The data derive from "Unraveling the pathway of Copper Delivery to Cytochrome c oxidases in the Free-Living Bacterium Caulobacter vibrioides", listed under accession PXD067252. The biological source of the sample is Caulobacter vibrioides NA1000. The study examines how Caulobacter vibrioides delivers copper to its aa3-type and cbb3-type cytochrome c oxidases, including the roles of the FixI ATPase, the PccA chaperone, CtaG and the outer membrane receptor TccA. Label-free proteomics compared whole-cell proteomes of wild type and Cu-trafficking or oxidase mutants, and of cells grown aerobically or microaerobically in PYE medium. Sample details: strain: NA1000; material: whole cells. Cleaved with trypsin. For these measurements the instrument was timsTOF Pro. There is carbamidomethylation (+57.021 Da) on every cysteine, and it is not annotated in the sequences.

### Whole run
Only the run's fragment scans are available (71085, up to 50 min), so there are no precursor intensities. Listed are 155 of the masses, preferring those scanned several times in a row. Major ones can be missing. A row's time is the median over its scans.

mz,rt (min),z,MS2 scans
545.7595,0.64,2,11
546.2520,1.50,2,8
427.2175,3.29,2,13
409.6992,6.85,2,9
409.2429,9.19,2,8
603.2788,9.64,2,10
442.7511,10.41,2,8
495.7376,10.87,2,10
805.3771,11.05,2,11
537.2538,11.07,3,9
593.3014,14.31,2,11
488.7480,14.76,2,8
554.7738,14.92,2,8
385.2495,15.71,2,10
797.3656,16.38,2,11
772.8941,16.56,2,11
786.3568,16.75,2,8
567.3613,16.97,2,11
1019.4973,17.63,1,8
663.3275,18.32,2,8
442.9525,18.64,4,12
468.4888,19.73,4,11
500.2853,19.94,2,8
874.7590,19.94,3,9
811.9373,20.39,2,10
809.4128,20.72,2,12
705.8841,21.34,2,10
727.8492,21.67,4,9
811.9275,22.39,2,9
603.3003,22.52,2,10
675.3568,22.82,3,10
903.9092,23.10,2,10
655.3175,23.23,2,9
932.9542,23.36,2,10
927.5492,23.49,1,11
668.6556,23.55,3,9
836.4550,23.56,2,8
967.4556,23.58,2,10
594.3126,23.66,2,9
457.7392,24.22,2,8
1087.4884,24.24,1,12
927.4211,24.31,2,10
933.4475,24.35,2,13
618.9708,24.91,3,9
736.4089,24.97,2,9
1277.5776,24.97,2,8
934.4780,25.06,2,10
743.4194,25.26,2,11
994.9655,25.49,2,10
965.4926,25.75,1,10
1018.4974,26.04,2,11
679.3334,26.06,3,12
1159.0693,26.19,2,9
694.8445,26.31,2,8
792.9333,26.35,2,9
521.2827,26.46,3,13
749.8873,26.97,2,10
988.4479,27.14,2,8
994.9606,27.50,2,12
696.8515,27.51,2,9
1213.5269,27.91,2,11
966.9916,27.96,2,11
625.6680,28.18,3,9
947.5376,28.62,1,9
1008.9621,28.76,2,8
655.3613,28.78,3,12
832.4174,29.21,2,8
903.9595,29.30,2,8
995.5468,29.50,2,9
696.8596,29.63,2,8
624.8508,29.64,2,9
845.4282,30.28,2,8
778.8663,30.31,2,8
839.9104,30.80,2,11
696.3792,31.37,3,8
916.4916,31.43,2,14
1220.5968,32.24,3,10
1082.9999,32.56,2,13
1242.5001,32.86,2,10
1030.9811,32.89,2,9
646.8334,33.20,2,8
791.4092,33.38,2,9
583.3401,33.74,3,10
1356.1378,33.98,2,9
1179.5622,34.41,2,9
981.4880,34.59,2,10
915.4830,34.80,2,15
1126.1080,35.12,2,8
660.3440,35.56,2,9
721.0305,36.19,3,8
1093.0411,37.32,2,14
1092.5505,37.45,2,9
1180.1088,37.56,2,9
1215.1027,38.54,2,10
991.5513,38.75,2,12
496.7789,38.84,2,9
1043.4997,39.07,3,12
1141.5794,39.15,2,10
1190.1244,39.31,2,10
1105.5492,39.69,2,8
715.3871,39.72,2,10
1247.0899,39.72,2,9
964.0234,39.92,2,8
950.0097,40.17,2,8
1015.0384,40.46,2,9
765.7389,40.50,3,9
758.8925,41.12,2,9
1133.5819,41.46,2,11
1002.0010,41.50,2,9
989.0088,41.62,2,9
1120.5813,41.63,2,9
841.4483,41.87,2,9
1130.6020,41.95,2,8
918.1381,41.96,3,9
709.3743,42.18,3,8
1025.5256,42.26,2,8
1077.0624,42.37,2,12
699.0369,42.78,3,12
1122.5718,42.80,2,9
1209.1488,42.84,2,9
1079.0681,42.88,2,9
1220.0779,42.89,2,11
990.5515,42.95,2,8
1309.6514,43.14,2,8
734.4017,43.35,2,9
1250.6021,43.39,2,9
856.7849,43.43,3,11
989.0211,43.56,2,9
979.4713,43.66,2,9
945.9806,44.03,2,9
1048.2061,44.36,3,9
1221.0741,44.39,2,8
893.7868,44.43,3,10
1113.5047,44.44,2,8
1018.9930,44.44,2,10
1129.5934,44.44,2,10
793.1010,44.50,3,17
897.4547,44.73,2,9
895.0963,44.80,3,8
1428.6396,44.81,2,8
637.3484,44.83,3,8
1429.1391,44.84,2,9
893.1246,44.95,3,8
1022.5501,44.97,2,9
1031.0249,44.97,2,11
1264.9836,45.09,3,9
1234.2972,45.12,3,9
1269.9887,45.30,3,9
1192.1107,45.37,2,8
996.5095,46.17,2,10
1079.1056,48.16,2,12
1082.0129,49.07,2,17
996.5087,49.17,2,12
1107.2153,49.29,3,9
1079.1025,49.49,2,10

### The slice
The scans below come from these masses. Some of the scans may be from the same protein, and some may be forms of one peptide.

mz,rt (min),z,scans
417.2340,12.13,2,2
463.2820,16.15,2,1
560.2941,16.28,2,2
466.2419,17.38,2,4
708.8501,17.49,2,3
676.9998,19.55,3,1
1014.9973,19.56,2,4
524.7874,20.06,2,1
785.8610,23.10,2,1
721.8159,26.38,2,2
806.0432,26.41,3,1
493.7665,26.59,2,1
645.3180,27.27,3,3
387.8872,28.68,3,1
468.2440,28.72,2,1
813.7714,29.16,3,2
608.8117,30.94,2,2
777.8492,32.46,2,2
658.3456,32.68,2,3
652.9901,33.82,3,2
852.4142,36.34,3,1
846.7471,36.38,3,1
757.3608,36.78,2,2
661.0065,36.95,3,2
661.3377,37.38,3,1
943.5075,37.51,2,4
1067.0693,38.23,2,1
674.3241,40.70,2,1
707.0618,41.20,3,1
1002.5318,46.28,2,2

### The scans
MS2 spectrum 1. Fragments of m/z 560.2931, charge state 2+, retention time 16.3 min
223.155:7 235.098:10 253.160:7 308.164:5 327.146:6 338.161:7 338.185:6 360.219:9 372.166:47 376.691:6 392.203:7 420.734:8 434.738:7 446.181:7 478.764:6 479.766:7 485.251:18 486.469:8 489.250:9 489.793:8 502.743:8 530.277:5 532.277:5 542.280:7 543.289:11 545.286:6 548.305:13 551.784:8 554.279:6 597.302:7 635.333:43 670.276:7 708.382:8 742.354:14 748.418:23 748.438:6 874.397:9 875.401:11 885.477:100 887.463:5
Best candidate: YAHLSSTNVK (99%)
Source protein: Cell division protein DipM (dipM, A0A0H3C9Q9)
Assignments: y3 (360.219), b3 (372.166), y9++ (478.764), b4 (485.251), y5 (548.305), precursor-NH3++ (551.784), b5-H2O (554.279), y6 (635.333), b7-H2O (742.354), y7 (748.418), b8 (874.397), y8 (885.477)

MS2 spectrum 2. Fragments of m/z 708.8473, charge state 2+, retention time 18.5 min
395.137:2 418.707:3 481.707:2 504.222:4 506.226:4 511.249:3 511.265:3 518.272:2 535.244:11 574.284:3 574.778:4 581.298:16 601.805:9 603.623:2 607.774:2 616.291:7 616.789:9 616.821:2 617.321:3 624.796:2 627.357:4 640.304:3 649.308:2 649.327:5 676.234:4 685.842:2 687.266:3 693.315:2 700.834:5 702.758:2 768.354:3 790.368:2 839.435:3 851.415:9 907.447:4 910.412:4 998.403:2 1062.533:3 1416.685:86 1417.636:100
Best candidate: APTHEIQEGVAAGH (90%)
Source protein: Transporter, major facilitator superfamily (CCNA_01159, A0A0H3C7F8)
Assignments: y6 (511.265), y11++ (574.284), y12-NH3++ (616.291), y12-NH3++ iso1 (616.789), y12++ (624.796), y7 (640.304), b6 (649.327), y8 (768.354), b10 (1062.533), precursor (1416.685)

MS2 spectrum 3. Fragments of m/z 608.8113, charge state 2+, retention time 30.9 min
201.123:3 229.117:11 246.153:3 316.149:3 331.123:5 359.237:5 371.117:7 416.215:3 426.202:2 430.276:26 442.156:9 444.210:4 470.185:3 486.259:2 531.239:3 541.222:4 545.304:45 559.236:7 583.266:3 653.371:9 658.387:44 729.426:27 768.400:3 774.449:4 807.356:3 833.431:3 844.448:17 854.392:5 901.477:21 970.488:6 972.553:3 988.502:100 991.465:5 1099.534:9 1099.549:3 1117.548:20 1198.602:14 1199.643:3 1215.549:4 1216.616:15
Best candidate: VESGDALDAIAR (99%)
Source protein: Cell division protein DipM (dipM, A0A0H3C9Q9)
Assignments: a2 (201.123), b2 (229.117), y2 (246.153), b3 (316.149), int. SGDA (331.123), y3 (359.237), y4 (430.276), b5-H2O (470.185), a6 (531.239), b6-H2O (541.222), y5 (545.304), b6 (559.236), y6 (658.387), y7 (729.426), y8 (844.448), y9 (901.477), y10-H2O (970.488), y10 (988.502), y11-H2O (1099.534), y11 (1117.548), precursor (1216.616)

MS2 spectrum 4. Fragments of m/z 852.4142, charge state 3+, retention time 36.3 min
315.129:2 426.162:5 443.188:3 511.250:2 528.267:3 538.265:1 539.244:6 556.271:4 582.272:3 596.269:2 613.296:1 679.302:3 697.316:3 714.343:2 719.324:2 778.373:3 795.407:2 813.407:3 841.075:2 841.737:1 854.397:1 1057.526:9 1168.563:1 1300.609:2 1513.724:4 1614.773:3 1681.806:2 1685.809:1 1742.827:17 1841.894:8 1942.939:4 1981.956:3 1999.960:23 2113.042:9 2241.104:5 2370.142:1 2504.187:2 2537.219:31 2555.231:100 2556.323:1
Best candidate: QGEQLGTVGATGGVNEPQLHFEMR (99%)
Source protein: Cell division protein DipM (dipM, A0A0H3C9Q9)
Assignments: b3 (315.129), b4-NH3 (426.162), b4 (443.188), b5-H2O (538.265), b5-NH3 (539.244), b5 (556.271), y4 (582.272), b6-NH3 (596.269), b6 (613.296), b7-NH3 (697.316), b7 (714.343), y5 (719.324), b8-H2O (795.407), b8 (813.407), y8 (1057.526), y9-H2O (1168.563), y10 (1300.609), y13 (1513.724), y14 (1614.773), y15 (1685.809), y16 (1742.827), y17 (1841.894), y18 (1942.939), y19-H2O (1981.956), y19 (1999.960), y20 (2113.042), y21 (2241.104), y22 (2370.142), precursor (2555.231)

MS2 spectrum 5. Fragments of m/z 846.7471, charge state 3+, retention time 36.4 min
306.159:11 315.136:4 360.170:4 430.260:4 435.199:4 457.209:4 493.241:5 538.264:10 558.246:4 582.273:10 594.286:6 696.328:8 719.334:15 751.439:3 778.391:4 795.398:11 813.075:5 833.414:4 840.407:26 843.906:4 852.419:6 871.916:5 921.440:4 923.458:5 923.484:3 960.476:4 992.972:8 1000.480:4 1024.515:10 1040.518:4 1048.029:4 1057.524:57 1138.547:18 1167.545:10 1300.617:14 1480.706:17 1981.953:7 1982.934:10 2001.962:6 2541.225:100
Compared with scan 4, the neutral mass is about 17.00 Da lighter. Recurring here: scan 4's y4, y5, y8 and y10.
Best candidate: [-17.0265]-QGEQLGTVGATGGVNEPQLHFEMR (90%)
Source protein: Cell division protein DipM (dipM, A0A0H3C9Q9)
Assignments: y2 (306.159), y5++ (360.170), y3 (435.199), y4 (582.273), y5 (719.334), y16++ (871.916), y17++ (921.440), y7 (960.476), y19++ (1000.480), y8-NH3 (1040.518), y20-H2O++ (1048.029), y8 (1057.524), y10 (1300.617), y19-H2O (1981.953), y19-NH3 (1982.934)

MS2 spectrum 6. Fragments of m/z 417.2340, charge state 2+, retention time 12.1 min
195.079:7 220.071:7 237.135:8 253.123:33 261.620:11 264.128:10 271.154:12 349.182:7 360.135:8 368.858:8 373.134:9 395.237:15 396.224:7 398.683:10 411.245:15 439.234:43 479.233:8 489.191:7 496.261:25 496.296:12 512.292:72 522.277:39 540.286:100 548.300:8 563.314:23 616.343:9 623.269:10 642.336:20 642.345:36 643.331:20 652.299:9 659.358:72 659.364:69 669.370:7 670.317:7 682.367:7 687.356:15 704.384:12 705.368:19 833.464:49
Best candidate: NRPATFK (95%)
Source protein: DUF962 domain-containing protein (CCNA_03266, A0A0H3CEF9)
Assignments: b2 (271.154), a4 (411.245), b4 (439.234), a5 (512.292), b5-H2O (522.277), b5 (540.286), y5 (563.314), a6 (659.358), b6 (687.356), precursor (833.464)

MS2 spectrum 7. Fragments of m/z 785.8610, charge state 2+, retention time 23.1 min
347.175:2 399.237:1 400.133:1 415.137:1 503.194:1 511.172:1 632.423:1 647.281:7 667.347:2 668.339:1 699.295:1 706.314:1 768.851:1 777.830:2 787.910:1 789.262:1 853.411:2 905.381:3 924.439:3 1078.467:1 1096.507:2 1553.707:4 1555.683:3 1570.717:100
Best candidate: KSQMGDAADYSEIR (90%)
Source protein: Probable transcriptional regulatory protein CCNA_03352 (CCNA_03352, B8H462)
Assignments: y3-H2O (399.237), b6 (647.281), y5 (667.347), y7 (853.411), y8 (924.439), y10-H2O (1078.467), y10 (1096.507)

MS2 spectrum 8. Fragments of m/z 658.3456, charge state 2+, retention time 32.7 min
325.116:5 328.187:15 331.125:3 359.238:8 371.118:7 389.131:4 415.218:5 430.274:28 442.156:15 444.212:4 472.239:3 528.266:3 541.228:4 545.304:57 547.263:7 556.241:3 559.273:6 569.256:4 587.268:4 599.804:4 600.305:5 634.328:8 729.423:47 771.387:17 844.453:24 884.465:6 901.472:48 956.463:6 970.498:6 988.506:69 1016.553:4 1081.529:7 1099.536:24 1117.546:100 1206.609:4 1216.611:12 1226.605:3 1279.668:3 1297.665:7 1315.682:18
Compared with scan 3, the neutral mass is about 99.07 Da heavier. Recurring here: scan 3's y3, y4, y5, y7, y8, y9, y10 and y11. Shifted by that mass: scan 3's b2 to 328.187 (b3 here), b3 to 415.218 (b4 here).
Best candidate: VVESGDALDAIAR (99%)
Source protein: Cell division protein DipM (dipM, A0A0H3C9Q9)
Assignments: b3 (328.187), int. SGDA (331.125), y3 (359.238), int. ESGD (389.131), b4 (415.218), y4 (430.274), b5 (472.239), y5 (545.304), y11++ (559.273), b6-H2O (569.256), b6 (587.268), y12-H2O++ (599.804), y12-NH3++ (600.305), y7 (729.423), b8 (771.387), y8 (844.453), y9 (901.472), y10-H2O (970.498), y10 (988.506), y11-H2O (1099.536), y11 (1117.546), y12 (1216.611), precursor (1315.682)

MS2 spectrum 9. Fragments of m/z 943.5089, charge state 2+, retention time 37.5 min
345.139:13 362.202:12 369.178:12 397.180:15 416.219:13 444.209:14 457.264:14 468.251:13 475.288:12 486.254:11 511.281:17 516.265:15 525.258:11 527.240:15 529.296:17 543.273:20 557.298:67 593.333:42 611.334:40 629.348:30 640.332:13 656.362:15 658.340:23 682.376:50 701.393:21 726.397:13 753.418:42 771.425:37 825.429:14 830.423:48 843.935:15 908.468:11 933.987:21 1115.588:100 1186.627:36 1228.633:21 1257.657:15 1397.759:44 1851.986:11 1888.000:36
Best candidate: TIIETAAAPTEAEIIASGK (90%)
Source protein: Cell division protein DipM (dipM, A0A0H3C9Q9)
Assignments: y4 (362.202), b4 (457.264), y5 (475.288), b6-H2O (611.334), b6 (629.348), b7-H2O (682.376), b8-H2O (753.418), b8 (771.425), y11 (1115.588), y12 (1186.627), y13 (1257.657)

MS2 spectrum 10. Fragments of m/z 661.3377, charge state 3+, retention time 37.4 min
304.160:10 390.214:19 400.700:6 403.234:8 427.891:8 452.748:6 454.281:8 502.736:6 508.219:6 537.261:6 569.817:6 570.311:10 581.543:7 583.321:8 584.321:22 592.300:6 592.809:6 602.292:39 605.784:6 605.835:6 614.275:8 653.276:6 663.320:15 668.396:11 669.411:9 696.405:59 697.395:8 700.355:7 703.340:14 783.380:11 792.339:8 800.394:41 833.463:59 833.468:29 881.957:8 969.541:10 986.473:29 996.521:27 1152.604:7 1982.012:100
Best candidate: SRPIELHYWPTPN[+0.9840]GWK (98%)
Source protein: Glutathione S-transferase (CCNA_02516, A0A0H3CAQ4)
Assignments: y3 (390.214), y7++ (400.700), b4 (454.281), b5 (583.321), y5 (602.292), b6 (696.405), y6 (703.340), y7 (800.394), b7 (833.463), y8 (986.473), b8 (996.521)

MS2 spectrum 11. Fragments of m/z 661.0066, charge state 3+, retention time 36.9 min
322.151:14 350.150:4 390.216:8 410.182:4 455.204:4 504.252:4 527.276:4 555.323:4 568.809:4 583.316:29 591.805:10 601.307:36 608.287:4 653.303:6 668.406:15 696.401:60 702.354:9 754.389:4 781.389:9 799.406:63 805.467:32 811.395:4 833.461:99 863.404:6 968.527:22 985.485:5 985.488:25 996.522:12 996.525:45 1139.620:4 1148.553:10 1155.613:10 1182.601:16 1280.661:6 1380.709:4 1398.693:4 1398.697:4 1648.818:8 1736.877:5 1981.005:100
Against scan 10, this peptide measures about 0.99 Da lighter. Recurring here: that scan's b5, b6, b7, b8 and y3. Moved by the same mass: that scan's y5 to 601.307, y6 to 702.354, y7 to 799.406, y8 to 985.488.
Best candidate: SRPIELHYWPTPNGWK (99%)
Source protein: Glutathione S-transferase (CCNA_02516, A0A0H3CAQ4)
Assignments: int. YW (350.150), y3 (390.216), int. PNGW (455.204), y4 (504.252), a5 (555.323), b5 (583.316), b9++ (591.805), y5 (601.307), int. PTPNGW (653.303), a6 (668.406), b6 (696.401), y6 (702.354), y7-H2O (781.389), y7 (799.406), a7 (805.467), b7 (833.461), a8 (968.527), y8 (985.488), b8 (996.525), y9 (1148.553), b9 (1182.601), b11 (1380.709), y11 (1398.697), b14 (1648.818), precursor (1981.005)

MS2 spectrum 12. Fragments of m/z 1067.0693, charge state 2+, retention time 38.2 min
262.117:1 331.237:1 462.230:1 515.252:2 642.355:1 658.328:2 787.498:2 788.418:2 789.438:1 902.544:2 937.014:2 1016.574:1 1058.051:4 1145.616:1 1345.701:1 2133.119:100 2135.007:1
Best candidate: FNVTAAALAEENDLKSGAAIK (90%)
Source protein: Cell division protein DipM (dipM, A0A0H3C9Q9)
Assignments: b2 (262.117), y3 (331.237), b4 (462.230), b5-H2O (515.252), b7-NH3 (658.328), y8 (787.498), b8 (788.418), y9 (902.544), y10 (1016.574), precursor-H2O++ (1058.051), y11 (1145.616), y13 (1345.701), precursor (2133.119)

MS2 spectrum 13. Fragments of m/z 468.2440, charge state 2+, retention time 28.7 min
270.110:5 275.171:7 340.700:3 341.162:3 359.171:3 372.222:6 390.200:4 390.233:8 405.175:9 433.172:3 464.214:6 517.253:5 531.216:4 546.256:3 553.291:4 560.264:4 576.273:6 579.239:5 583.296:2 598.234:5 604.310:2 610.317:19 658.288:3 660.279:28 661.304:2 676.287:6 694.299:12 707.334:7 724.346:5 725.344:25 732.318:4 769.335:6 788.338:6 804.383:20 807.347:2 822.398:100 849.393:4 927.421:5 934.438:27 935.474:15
Best candidate: LPDGYKDK (99%)
Source protein: Cell division protein DipM (dipM, A0A0H3C9Q9)
Assignments: int. PDG (270.110), y3-H2O (372.222), y3 (390.233), int. PDGY (433.172), int. DGYK (464.214), b5 (546.256), y4 (553.291), y5 (610.317), int. PDGYKD (676.287), y6-H2O (707.334), y6 (725.344), y7-H2O (804.383), y7 (822.398), precursor (935.474)

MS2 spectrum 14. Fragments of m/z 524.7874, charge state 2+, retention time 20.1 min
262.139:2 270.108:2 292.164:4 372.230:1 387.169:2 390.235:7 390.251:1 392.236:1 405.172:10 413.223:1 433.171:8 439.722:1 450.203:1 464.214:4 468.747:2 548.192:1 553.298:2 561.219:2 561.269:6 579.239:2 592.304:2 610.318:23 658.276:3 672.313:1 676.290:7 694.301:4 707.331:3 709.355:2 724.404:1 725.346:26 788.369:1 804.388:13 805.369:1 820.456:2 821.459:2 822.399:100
Against scan 13, this peptide measures about 113.09 Da heavier. Shared peaks include that scan's y3, y4, y5, y6 and y7.
Best candidate: LLPDGYKDK (99%)
Source protein: Cell division protein DipM (dipM, A0A0H3C9Q9)
Assignments: y2 (262.139), int. PDG (270.108), int. YK (292.164), y3 (390.235), int. PDGY (433.171), int. DGYK (464.214), y4 (553.298), int. PDGYK (561.269), y5-H2O (592.304), y5 (610.318), int. PDGYKD (676.290), y6-H2O (707.331), y6 (725.346), y7-H2O (804.388), y7-NH3 (805.369), y7 (822.399)

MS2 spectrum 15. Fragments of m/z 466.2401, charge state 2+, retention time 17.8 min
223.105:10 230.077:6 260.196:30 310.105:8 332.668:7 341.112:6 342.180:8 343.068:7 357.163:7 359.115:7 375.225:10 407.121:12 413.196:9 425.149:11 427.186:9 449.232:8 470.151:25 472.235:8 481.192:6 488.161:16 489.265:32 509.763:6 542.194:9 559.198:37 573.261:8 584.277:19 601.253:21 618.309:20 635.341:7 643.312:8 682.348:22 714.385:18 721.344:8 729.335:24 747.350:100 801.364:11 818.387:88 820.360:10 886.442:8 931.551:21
Best candidate: LAEENDLK (99%)
Source protein: Cell division protein DipM (dipM, A0A0H3C9Q9)
Assignments: int. ND (230.077), y2 (260.196), y3 (375.225), y4-NH3 (472.235), int. EEND (488.161), y4 (489.265), y5 (618.309), y6-H2O (729.335), y6 (747.350), y7-NH3 (801.364), y7 (818.387)

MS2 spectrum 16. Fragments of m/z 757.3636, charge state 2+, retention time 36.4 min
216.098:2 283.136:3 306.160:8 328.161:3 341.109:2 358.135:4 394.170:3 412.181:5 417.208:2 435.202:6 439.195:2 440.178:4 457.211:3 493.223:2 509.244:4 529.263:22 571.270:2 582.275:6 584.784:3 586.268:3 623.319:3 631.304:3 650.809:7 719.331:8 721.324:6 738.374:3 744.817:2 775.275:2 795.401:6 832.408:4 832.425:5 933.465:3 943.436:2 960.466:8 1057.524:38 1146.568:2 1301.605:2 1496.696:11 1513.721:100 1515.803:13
Compared with scan 4, the neutral mass is about 1041.51 Da lighter. The peaks in common include scan 4's y4, y5 and y8.
Best candidate: GGVNEPQLHFEMR (99%)
Source protein: Cell division protein DipM (dipM, A0A0H3C9Q9)
Assignments: y2 (306.160), b4 (328.161), y3 (435.202), b5-H2O (439.195), b5-NH3 (440.178), b5 (457.211), y8++ (529.263), y4 (582.275), y9-H2O++ (584.784), y10++ (650.809), y5 (719.331), b8 (795.401), y6 (832.408), y7-NH3 (943.436), y7 (960.466), y8 (1057.524), precursor (1513.721)

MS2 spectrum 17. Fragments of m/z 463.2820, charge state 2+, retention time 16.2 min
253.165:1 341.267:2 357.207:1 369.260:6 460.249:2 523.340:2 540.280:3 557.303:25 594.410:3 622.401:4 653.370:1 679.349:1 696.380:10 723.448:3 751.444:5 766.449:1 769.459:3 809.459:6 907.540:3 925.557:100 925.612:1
Best candidate: VLRPGVER (99%)
Source protein: 2-polyprenylphenol 6-hydroxylase accessory protein UbiB (ubiB, A0A0H3CCL8)
Assignments: b5-H2O++ (253.165), a3 (341.267), y6++ (357.207), b3 (369.260), y4 (460.249), y5-NH3 (540.280), y5 (557.303), a6 (594.410), b6 (622.401), y6-NH3 (696.380), a7 (723.448), b7 (751.444), y7-NH3 (809.459), precursor (925.557)

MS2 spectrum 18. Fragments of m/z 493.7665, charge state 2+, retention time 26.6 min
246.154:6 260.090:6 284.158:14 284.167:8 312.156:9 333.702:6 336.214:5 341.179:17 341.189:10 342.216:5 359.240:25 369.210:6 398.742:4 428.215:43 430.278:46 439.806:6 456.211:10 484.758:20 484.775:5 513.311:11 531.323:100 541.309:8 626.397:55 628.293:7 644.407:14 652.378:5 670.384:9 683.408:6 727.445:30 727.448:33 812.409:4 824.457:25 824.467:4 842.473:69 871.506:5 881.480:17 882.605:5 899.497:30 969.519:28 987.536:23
Best candidate: SGDT[-18.0106]LTAIAR (85%)
Source protein: Cell division protein DipM (dipM, A0A0H3C9Q9)
Assignments: y2 (246.154), b3 (260.090), int. DT[-18.0106]L (312.156), y3-NH3 (342.216), y3 (359.240), int. T[-18.0106]LTA (369.210), a5 (428.215), y4 (430.278), b5 (456.211), precursor-H2O++ (484.758), y5-H2O (513.311), y5 (531.323), y6-H2O (626.397), b7 (628.293), y6 (644.407), y7 (727.448), b9 (812.409), y8-H2O (824.467), y8 (842.473), y9-H2O (881.480), y9 (899.497)

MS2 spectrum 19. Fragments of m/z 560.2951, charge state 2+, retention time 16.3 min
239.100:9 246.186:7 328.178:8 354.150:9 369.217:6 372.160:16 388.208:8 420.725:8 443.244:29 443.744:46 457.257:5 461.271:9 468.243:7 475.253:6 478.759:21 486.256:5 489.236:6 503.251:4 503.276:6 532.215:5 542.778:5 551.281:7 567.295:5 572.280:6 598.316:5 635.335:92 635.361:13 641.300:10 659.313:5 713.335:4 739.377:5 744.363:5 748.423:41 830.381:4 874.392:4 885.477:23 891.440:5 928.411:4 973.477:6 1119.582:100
The same precursor as scan 1 and at about the same time. Shared peaks include scan 1's b3, b8, y6, y7, y8 and y9++.
Best candidate: YAHLSSTNVK (99%)
Source protein: Cell division protein DipM (dipM, A0A0H3C9Q9)
Assignments: b3-H2O (354.150), b3 (372.160), y8++ (443.244), y4 (461.271), y9++ (478.759), precursor-H2O++ (551.281), b5 (572.280), y6 (635.335), b6-H2O (641.300), b6 (659.313), y7 (748.423), b8 (874.392), y8 (885.477), b9 (973.477), precursor (1119.582)

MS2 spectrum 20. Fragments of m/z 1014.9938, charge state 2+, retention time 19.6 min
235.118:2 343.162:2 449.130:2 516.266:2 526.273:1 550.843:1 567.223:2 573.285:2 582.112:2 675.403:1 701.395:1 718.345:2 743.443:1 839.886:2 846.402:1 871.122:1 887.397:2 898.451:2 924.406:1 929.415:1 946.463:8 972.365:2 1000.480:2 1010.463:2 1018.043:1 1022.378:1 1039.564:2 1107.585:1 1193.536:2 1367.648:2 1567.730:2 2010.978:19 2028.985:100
Best candidate: HPGAVAEPQGPAAQEASANAR (90%)
Source protein: Conserved hypothetical membrane protein (CCNA_03084, A0A0H3CBD1)
Assignments: b2 (235.118), y7 (718.345), y8 (846.402), y20++ (946.463), y14 (1367.648), y16 (1567.730), precursor (2028.985)

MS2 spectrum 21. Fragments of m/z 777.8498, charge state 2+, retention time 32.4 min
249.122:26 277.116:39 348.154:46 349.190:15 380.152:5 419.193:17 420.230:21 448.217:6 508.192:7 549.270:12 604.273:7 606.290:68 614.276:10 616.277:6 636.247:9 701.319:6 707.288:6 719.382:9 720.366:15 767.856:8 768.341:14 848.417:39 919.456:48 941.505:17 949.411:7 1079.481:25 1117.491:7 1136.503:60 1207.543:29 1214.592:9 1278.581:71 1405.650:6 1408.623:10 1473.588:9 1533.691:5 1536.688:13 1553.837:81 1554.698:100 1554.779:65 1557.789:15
Best candidate: FEAAGCAELGEAMAK (99%)
Source protein: 2-polyprenylphenol 6-hydroxylase accessory protein UbiB (ubiB, A0A0H3CCL8)
Assignments: a2 (249.122), b2 (277.116), b3 (348.154), y3 (349.190), b4 (419.193), y4 (420.230), y5 (549.270), y12++ (604.273), y6 (606.290), b6 (636.247), b7 (707.288), y7 (719.382), y8 (848.417), y9 (919.456), b9 (949.411), y10 (1079.481), y11 (1136.503), y12 (1207.543), y13 (1278.581), precursor (1554.698)

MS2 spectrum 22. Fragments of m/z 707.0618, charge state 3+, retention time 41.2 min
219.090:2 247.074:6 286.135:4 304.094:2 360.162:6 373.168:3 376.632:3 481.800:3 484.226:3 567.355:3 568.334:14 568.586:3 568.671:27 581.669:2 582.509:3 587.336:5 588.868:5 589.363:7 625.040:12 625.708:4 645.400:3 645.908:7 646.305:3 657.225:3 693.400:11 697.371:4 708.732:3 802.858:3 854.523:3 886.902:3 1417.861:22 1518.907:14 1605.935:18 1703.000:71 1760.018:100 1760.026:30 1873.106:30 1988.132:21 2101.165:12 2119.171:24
Best candidate: MDLGPSTQLLTLRPGGPLPR (99%)
Source protein: a variant or close relative of UDP-glucose:undecaprenyl-phosphate glucose-1-phosphate transferase (pssY, Q9ABR0)
Assignments: b2 (247.074), b3 (360.162), y9++ (481.800), y11++ (588.868), y18+++ (625.040), y12++ (645.400), y7 (693.400), y13 (1417.861), y14 (1518.907), y15 (1605.935), y16 (1703.000), y17 (1760.018), y18 (1873.106), y19 (1988.132), precursor (2119.171)

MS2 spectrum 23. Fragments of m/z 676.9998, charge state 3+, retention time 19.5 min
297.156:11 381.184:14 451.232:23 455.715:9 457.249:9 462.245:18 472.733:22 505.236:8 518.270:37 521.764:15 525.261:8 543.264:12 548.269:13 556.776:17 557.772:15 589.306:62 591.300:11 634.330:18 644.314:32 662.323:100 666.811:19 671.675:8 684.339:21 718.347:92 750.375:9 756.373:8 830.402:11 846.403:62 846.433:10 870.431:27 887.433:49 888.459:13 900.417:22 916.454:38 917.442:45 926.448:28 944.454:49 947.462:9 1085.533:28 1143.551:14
Best candidate: HPGAVAEPQGPAAQEASANAR (90%)
Source protein: Conserved hypothetical membrane protein (CCNA_03084, A0A0H3CBD1)
Assignments: int. GPAA (297.156), int. PQGPA (451.232), b5 (462.245), b10++ (472.733), y5 (518.270), y11++ (543.264), b12-NH3++ (548.269), b12++ (556.776), y6 (589.306), a7 (634.330), b7-H2O (644.314), b7 (662.323), y14++ (684.339), y7 (718.347), b16++ (756.373), y8 (846.403), b9 (887.433), y9-NH3 (900.417), y9 (917.442), b10-H2O (926.448), b10 (944.454), y11 (1085.533)

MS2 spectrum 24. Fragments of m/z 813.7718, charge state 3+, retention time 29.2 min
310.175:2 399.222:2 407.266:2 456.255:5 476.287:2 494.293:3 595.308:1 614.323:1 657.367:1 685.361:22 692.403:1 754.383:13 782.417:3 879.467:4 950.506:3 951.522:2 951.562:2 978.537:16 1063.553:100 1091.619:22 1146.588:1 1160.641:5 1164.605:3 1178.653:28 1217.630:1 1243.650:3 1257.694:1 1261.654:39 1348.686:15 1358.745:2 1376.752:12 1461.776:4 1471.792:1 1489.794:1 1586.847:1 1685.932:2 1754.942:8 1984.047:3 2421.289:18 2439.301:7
Best candidate: unassigned

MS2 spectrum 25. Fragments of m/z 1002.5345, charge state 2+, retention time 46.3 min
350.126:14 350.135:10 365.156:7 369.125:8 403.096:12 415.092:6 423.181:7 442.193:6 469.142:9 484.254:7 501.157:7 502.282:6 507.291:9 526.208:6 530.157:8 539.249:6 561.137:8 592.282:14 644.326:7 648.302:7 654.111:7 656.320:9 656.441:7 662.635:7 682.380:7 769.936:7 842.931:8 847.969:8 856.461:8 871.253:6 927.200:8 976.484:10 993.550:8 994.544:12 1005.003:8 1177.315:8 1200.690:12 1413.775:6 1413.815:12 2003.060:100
Best candidate: YEGVAAGGVGIIVEVLTDNK (60%)
Source protein: Probable transcriptional regulatory protein CCNA_03352 (CCNA_03352, B8H462), if the peptide is right
Assignments: b3 (350.135), b7 (648.302), y16-NH3++ (769.936), y18-NH3++ (847.969), precursor-H2O++ (993.550), y11 (1200.690), y14 (1413.775)

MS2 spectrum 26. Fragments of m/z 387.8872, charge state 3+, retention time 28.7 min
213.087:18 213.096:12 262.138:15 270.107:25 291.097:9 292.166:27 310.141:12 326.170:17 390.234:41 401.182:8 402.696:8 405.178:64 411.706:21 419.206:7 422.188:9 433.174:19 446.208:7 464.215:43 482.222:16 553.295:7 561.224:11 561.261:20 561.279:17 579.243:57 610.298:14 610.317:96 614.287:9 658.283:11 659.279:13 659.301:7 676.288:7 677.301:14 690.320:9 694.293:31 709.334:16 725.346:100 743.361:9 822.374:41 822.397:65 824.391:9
Against scan 14, this peptide measures about 113.08 Da heavier. Recurring here: scan 14's y2, y3, y4, y5, y6 and y7.
Best candidate: LLLPDGYKDK (99%)
Source protein: Cell division protein DipM (dipM, A0A0H3C9Q9)
Assignments: y2 (262.138), int. PDG (270.107), int. LPD (326.170), y3 (390.234), y7-H2O++ (402.696), y7++ (411.706), int. PDGY (433.174), int. DGYK (464.215), y4 (553.295), int. PDGYK (561.261), y5 (610.317), int. PDGYKD (676.288), y6 (725.346), y7 (822.397)

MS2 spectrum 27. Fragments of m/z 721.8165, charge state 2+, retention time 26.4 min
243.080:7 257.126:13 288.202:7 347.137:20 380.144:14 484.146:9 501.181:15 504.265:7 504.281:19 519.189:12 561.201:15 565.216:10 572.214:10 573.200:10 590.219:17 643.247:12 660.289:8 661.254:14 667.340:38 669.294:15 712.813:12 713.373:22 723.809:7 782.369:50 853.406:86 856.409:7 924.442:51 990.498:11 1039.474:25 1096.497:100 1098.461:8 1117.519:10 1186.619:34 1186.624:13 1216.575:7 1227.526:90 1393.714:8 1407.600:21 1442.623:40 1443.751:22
Against scan 7, the neutral mass is about 128.09 Da lighter. Recurring here: that scan's y5, y7, y8 and y10. Shifted by that mass: that scan's b6 to 519.189 (b5 here).
Best candidate: SQMGDAADYSEIR (99%)
Source protein: Probable transcriptional regulatory protein CCNA_03352 (CCNA_03352, B8H462)
Assignments: y2 (288.202), b3 (347.137), int. YSE (380.144), b5-H2O (501.181), y4 (504.281), b5 (519.189), b6-H2O (572.214), b6-NH3 (573.200), b6 (590.219), b7-H2O (643.247), b7 (661.254), y5 (667.340), y12-H2O++ (669.294), precursor-H2O++ (712.813), y6 (782.369), y7 (853.406), y8 (924.442), y9 (1039.474), y10 (1096.497), y11 (1227.526), precursor (1442.623)

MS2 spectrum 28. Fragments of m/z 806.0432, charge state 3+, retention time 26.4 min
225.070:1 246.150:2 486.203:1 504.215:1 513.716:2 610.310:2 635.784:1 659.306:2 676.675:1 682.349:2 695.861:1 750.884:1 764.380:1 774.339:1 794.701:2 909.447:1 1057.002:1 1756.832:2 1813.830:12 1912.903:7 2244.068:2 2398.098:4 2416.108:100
Best candidate: GDMSLVGPRPHATAHDDYYSAR (90%)
Source protein: UDP-glucose:undecaprenyl-phosphate glucose-1-phosphate transferase (pssY, Q9ABR0)
Assignments: b5-H2O (486.203), b5 (504.215), y8++ (513.716), y5 (659.306), b14++ (695.861), b15++ (764.380), y6 (774.339), y19++ (1057.002), y15 (1756.832), y16 (1813.830), y17 (1912.903), y20 (2244.068), precursor (2416.108)

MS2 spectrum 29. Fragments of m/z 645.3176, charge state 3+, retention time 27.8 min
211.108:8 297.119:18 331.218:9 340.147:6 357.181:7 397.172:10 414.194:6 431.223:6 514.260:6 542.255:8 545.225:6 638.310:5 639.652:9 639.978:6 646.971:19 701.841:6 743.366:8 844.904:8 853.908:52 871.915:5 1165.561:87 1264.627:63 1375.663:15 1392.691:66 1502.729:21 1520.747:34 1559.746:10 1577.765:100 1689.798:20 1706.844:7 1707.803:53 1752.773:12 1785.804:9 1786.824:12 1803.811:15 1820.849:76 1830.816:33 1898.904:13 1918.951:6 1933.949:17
Best candidate: no reliable match

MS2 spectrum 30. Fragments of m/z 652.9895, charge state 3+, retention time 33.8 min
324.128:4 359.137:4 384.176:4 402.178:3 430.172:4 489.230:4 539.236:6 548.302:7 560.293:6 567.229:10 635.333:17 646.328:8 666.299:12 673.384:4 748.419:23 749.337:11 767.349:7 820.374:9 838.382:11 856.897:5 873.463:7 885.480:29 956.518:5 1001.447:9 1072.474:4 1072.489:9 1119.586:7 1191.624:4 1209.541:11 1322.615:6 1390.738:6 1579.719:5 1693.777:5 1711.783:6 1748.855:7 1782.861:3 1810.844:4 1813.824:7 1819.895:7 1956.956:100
Compared with scan 19, this peptide measures about 837.37 Da heavier. The peaks in common include that scan's y6, y7 and y8. Shifted by that mass: scan 19's b3 to 1209.541 (b11 here), b8 to 1711.783 (b16 here), b9 to 1810.844 (b17 here).
Best candidate: HADGWVTAYAHLSSTNVK (99%)
Source protein: Cell division protein DipM (dipM, A0A0H3C9Q9)
Assignments: b3 (324.128), int. DGW (359.137), b7++ (384.176), int. ADGW (430.172), a5 (539.236), y5 (548.302), y10++ (560.293), b5 (567.229), y6 (635.333), y12++ (646.328), b6 (666.299), y7 (748.419), b7-H2O (749.337), b7 (767.349), b8-H2O (820.374), b8 (838.382), y8 (885.480), y9 (956.518), b9 (1001.447), b10 (1072.489), y10 (1119.586), b11 (1209.541), b12 (1322.615), y13 (1390.738), b15-H2O (1579.719), b16-H2O (1693.777), b16 (1711.783), y16 (1748.855), a17 (1782.861), b17 (1810.844), y17 (1819.895), precursor (1956.956)

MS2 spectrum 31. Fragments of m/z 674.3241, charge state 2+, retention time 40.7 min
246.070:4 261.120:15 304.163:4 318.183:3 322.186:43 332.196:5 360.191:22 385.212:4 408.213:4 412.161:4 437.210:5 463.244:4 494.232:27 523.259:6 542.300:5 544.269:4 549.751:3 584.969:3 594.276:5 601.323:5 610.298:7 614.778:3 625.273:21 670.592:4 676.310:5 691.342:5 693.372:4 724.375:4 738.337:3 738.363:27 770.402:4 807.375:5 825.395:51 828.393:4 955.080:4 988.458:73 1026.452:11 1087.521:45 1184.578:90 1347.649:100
Best candidate: YPVYSLMGDFR (99%)
Source protein: DUF962 domain-containing protein (CCNA_03266, A0A0H3CEF9)
Assignments: b2 (261.120), y2 (322.186), a3 (332.196), b3 (360.191), y3 (437.210), y4 (494.232), b4 (523.259), y9++ (544.269), b5 (610.298), y5 (625.273), y6 (738.363), y7-H2O (807.375), y7 (825.395), y8 (988.458), b9 (1026.452), y9 (1087.521), y10 (1184.578)

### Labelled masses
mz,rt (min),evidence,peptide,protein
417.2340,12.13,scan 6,NRPATFK,DUF962 domain-containing protein (A0A0H3CEF9)
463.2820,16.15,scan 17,VLRPGVER,ubiB
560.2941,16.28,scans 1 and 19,YAHLSSTNVK,dipM
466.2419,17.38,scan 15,LAEENDLK,dipM
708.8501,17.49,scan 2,APTHEIQEGVAAGH,"Transporter, major facilitator superfamily (A0A0H3C7F8)"
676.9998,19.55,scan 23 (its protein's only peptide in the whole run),HPGAVAEPQGPAAQEASANAR,Conserved hypothetical membrane protein (A0A0H3CBD1) (rests on one peptide)
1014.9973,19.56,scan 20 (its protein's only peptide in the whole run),HPGAVAEPQGPAAQEASANAR,Conserved hypothetical membrane protein (A0A0H3CBD1) (rests on one peptide)
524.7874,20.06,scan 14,LLPDGYKDK,dipM
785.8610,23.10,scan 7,KSQMGDAADYSEIR,CCNA_03352
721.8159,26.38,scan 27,SQMGDAADYSEIR,CCNA_03352
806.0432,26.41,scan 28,GDMSLVGPRPHATAHDDYYSAR,pssY
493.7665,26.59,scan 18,SGDT[-18.0106]LTAIAR,dipM
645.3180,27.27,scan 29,unknown,-
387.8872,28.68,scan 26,LLLPDGYKDK,dipM
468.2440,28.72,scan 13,LPDGYKDK,dipM
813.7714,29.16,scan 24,unknown,-
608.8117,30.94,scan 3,VESGDALDAIAR,dipM
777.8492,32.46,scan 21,FEAAGCAELGEAMAK,ubiB
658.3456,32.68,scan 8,VVESGDALDAIAR,dipM
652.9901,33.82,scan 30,HADGWVTAYAHLSSTNVK,dipM
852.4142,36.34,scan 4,QGEQLGTVGATGGVNEPQLHFEMR,dipM
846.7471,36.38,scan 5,[-17.0265]-QGEQLGTVGATGGVNEPQLHFEMR,dipM
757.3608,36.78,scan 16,GGVNEPQLHFEMR,dipM
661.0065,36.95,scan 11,SRPIELHYWPTPNGWK,Glutathione S-transferase (A0A0H3CAQ4)
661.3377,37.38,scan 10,SRPIELHYWPTPN[+0.9840]GWK,Glutathione S-transferase (A0A0H3CAQ4)
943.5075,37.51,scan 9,TIIETAAAPTEAEIIASGK,dipM
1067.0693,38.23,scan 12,FNVTAAALAEENDLKSGAAIK,dipM
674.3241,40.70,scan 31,YPVYSLMGDFR,DUF962 domain-containing protein (A0A0H3CEF9)
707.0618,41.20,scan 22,MDLGPSTQLLTLRPGGPLPR,a variant or close relative of pssY
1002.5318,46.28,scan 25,YEGVAAGGVGIIVEVLTDNK (uncertain),"CCNA_03352, if the peptide is right"

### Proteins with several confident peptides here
- Scans 1, 3, 4, 5, 8, 9, 12, 13, 14, 15, 16, 18, 19, 26 and 30: 13 peptides of Cell division protein DipM (dipM, A0A0H3C9Q9). These scans cover residues 124-136, 188-208, 213-222, 301-310, 461-479, 542-559 and 566-589 of its 609 residues.
- Scans 6 and 31: 2 peptides of DUF962 domain-containing protein (CCNA_03266, A0A0H3CEF9). These scans cover residues 79-96 of its 108 residues.
- Scans 7 and 27: 2 peptides of Probable transcriptional regulatory protein CCNA_03352 (CCNA_03352, B8H462). These scans cover residues 72-85 of its 251 residues. Scan 25 may belong here too.
- Scans 17 and 21: 2 peptides of 2-polyprenylphenol 6-hydroxylase accessory protein UbiB (ubiB, A0A0H3CCL8). These scans cover residues 154-161 and 208-222 of its 502 residues.
- Scans 22 and 28: 2 peptides of UDP-glucose:undecaprenyl-phosphate glucose-1-phosphate transferase (pssY, Q9ABR0) or of its close relatives.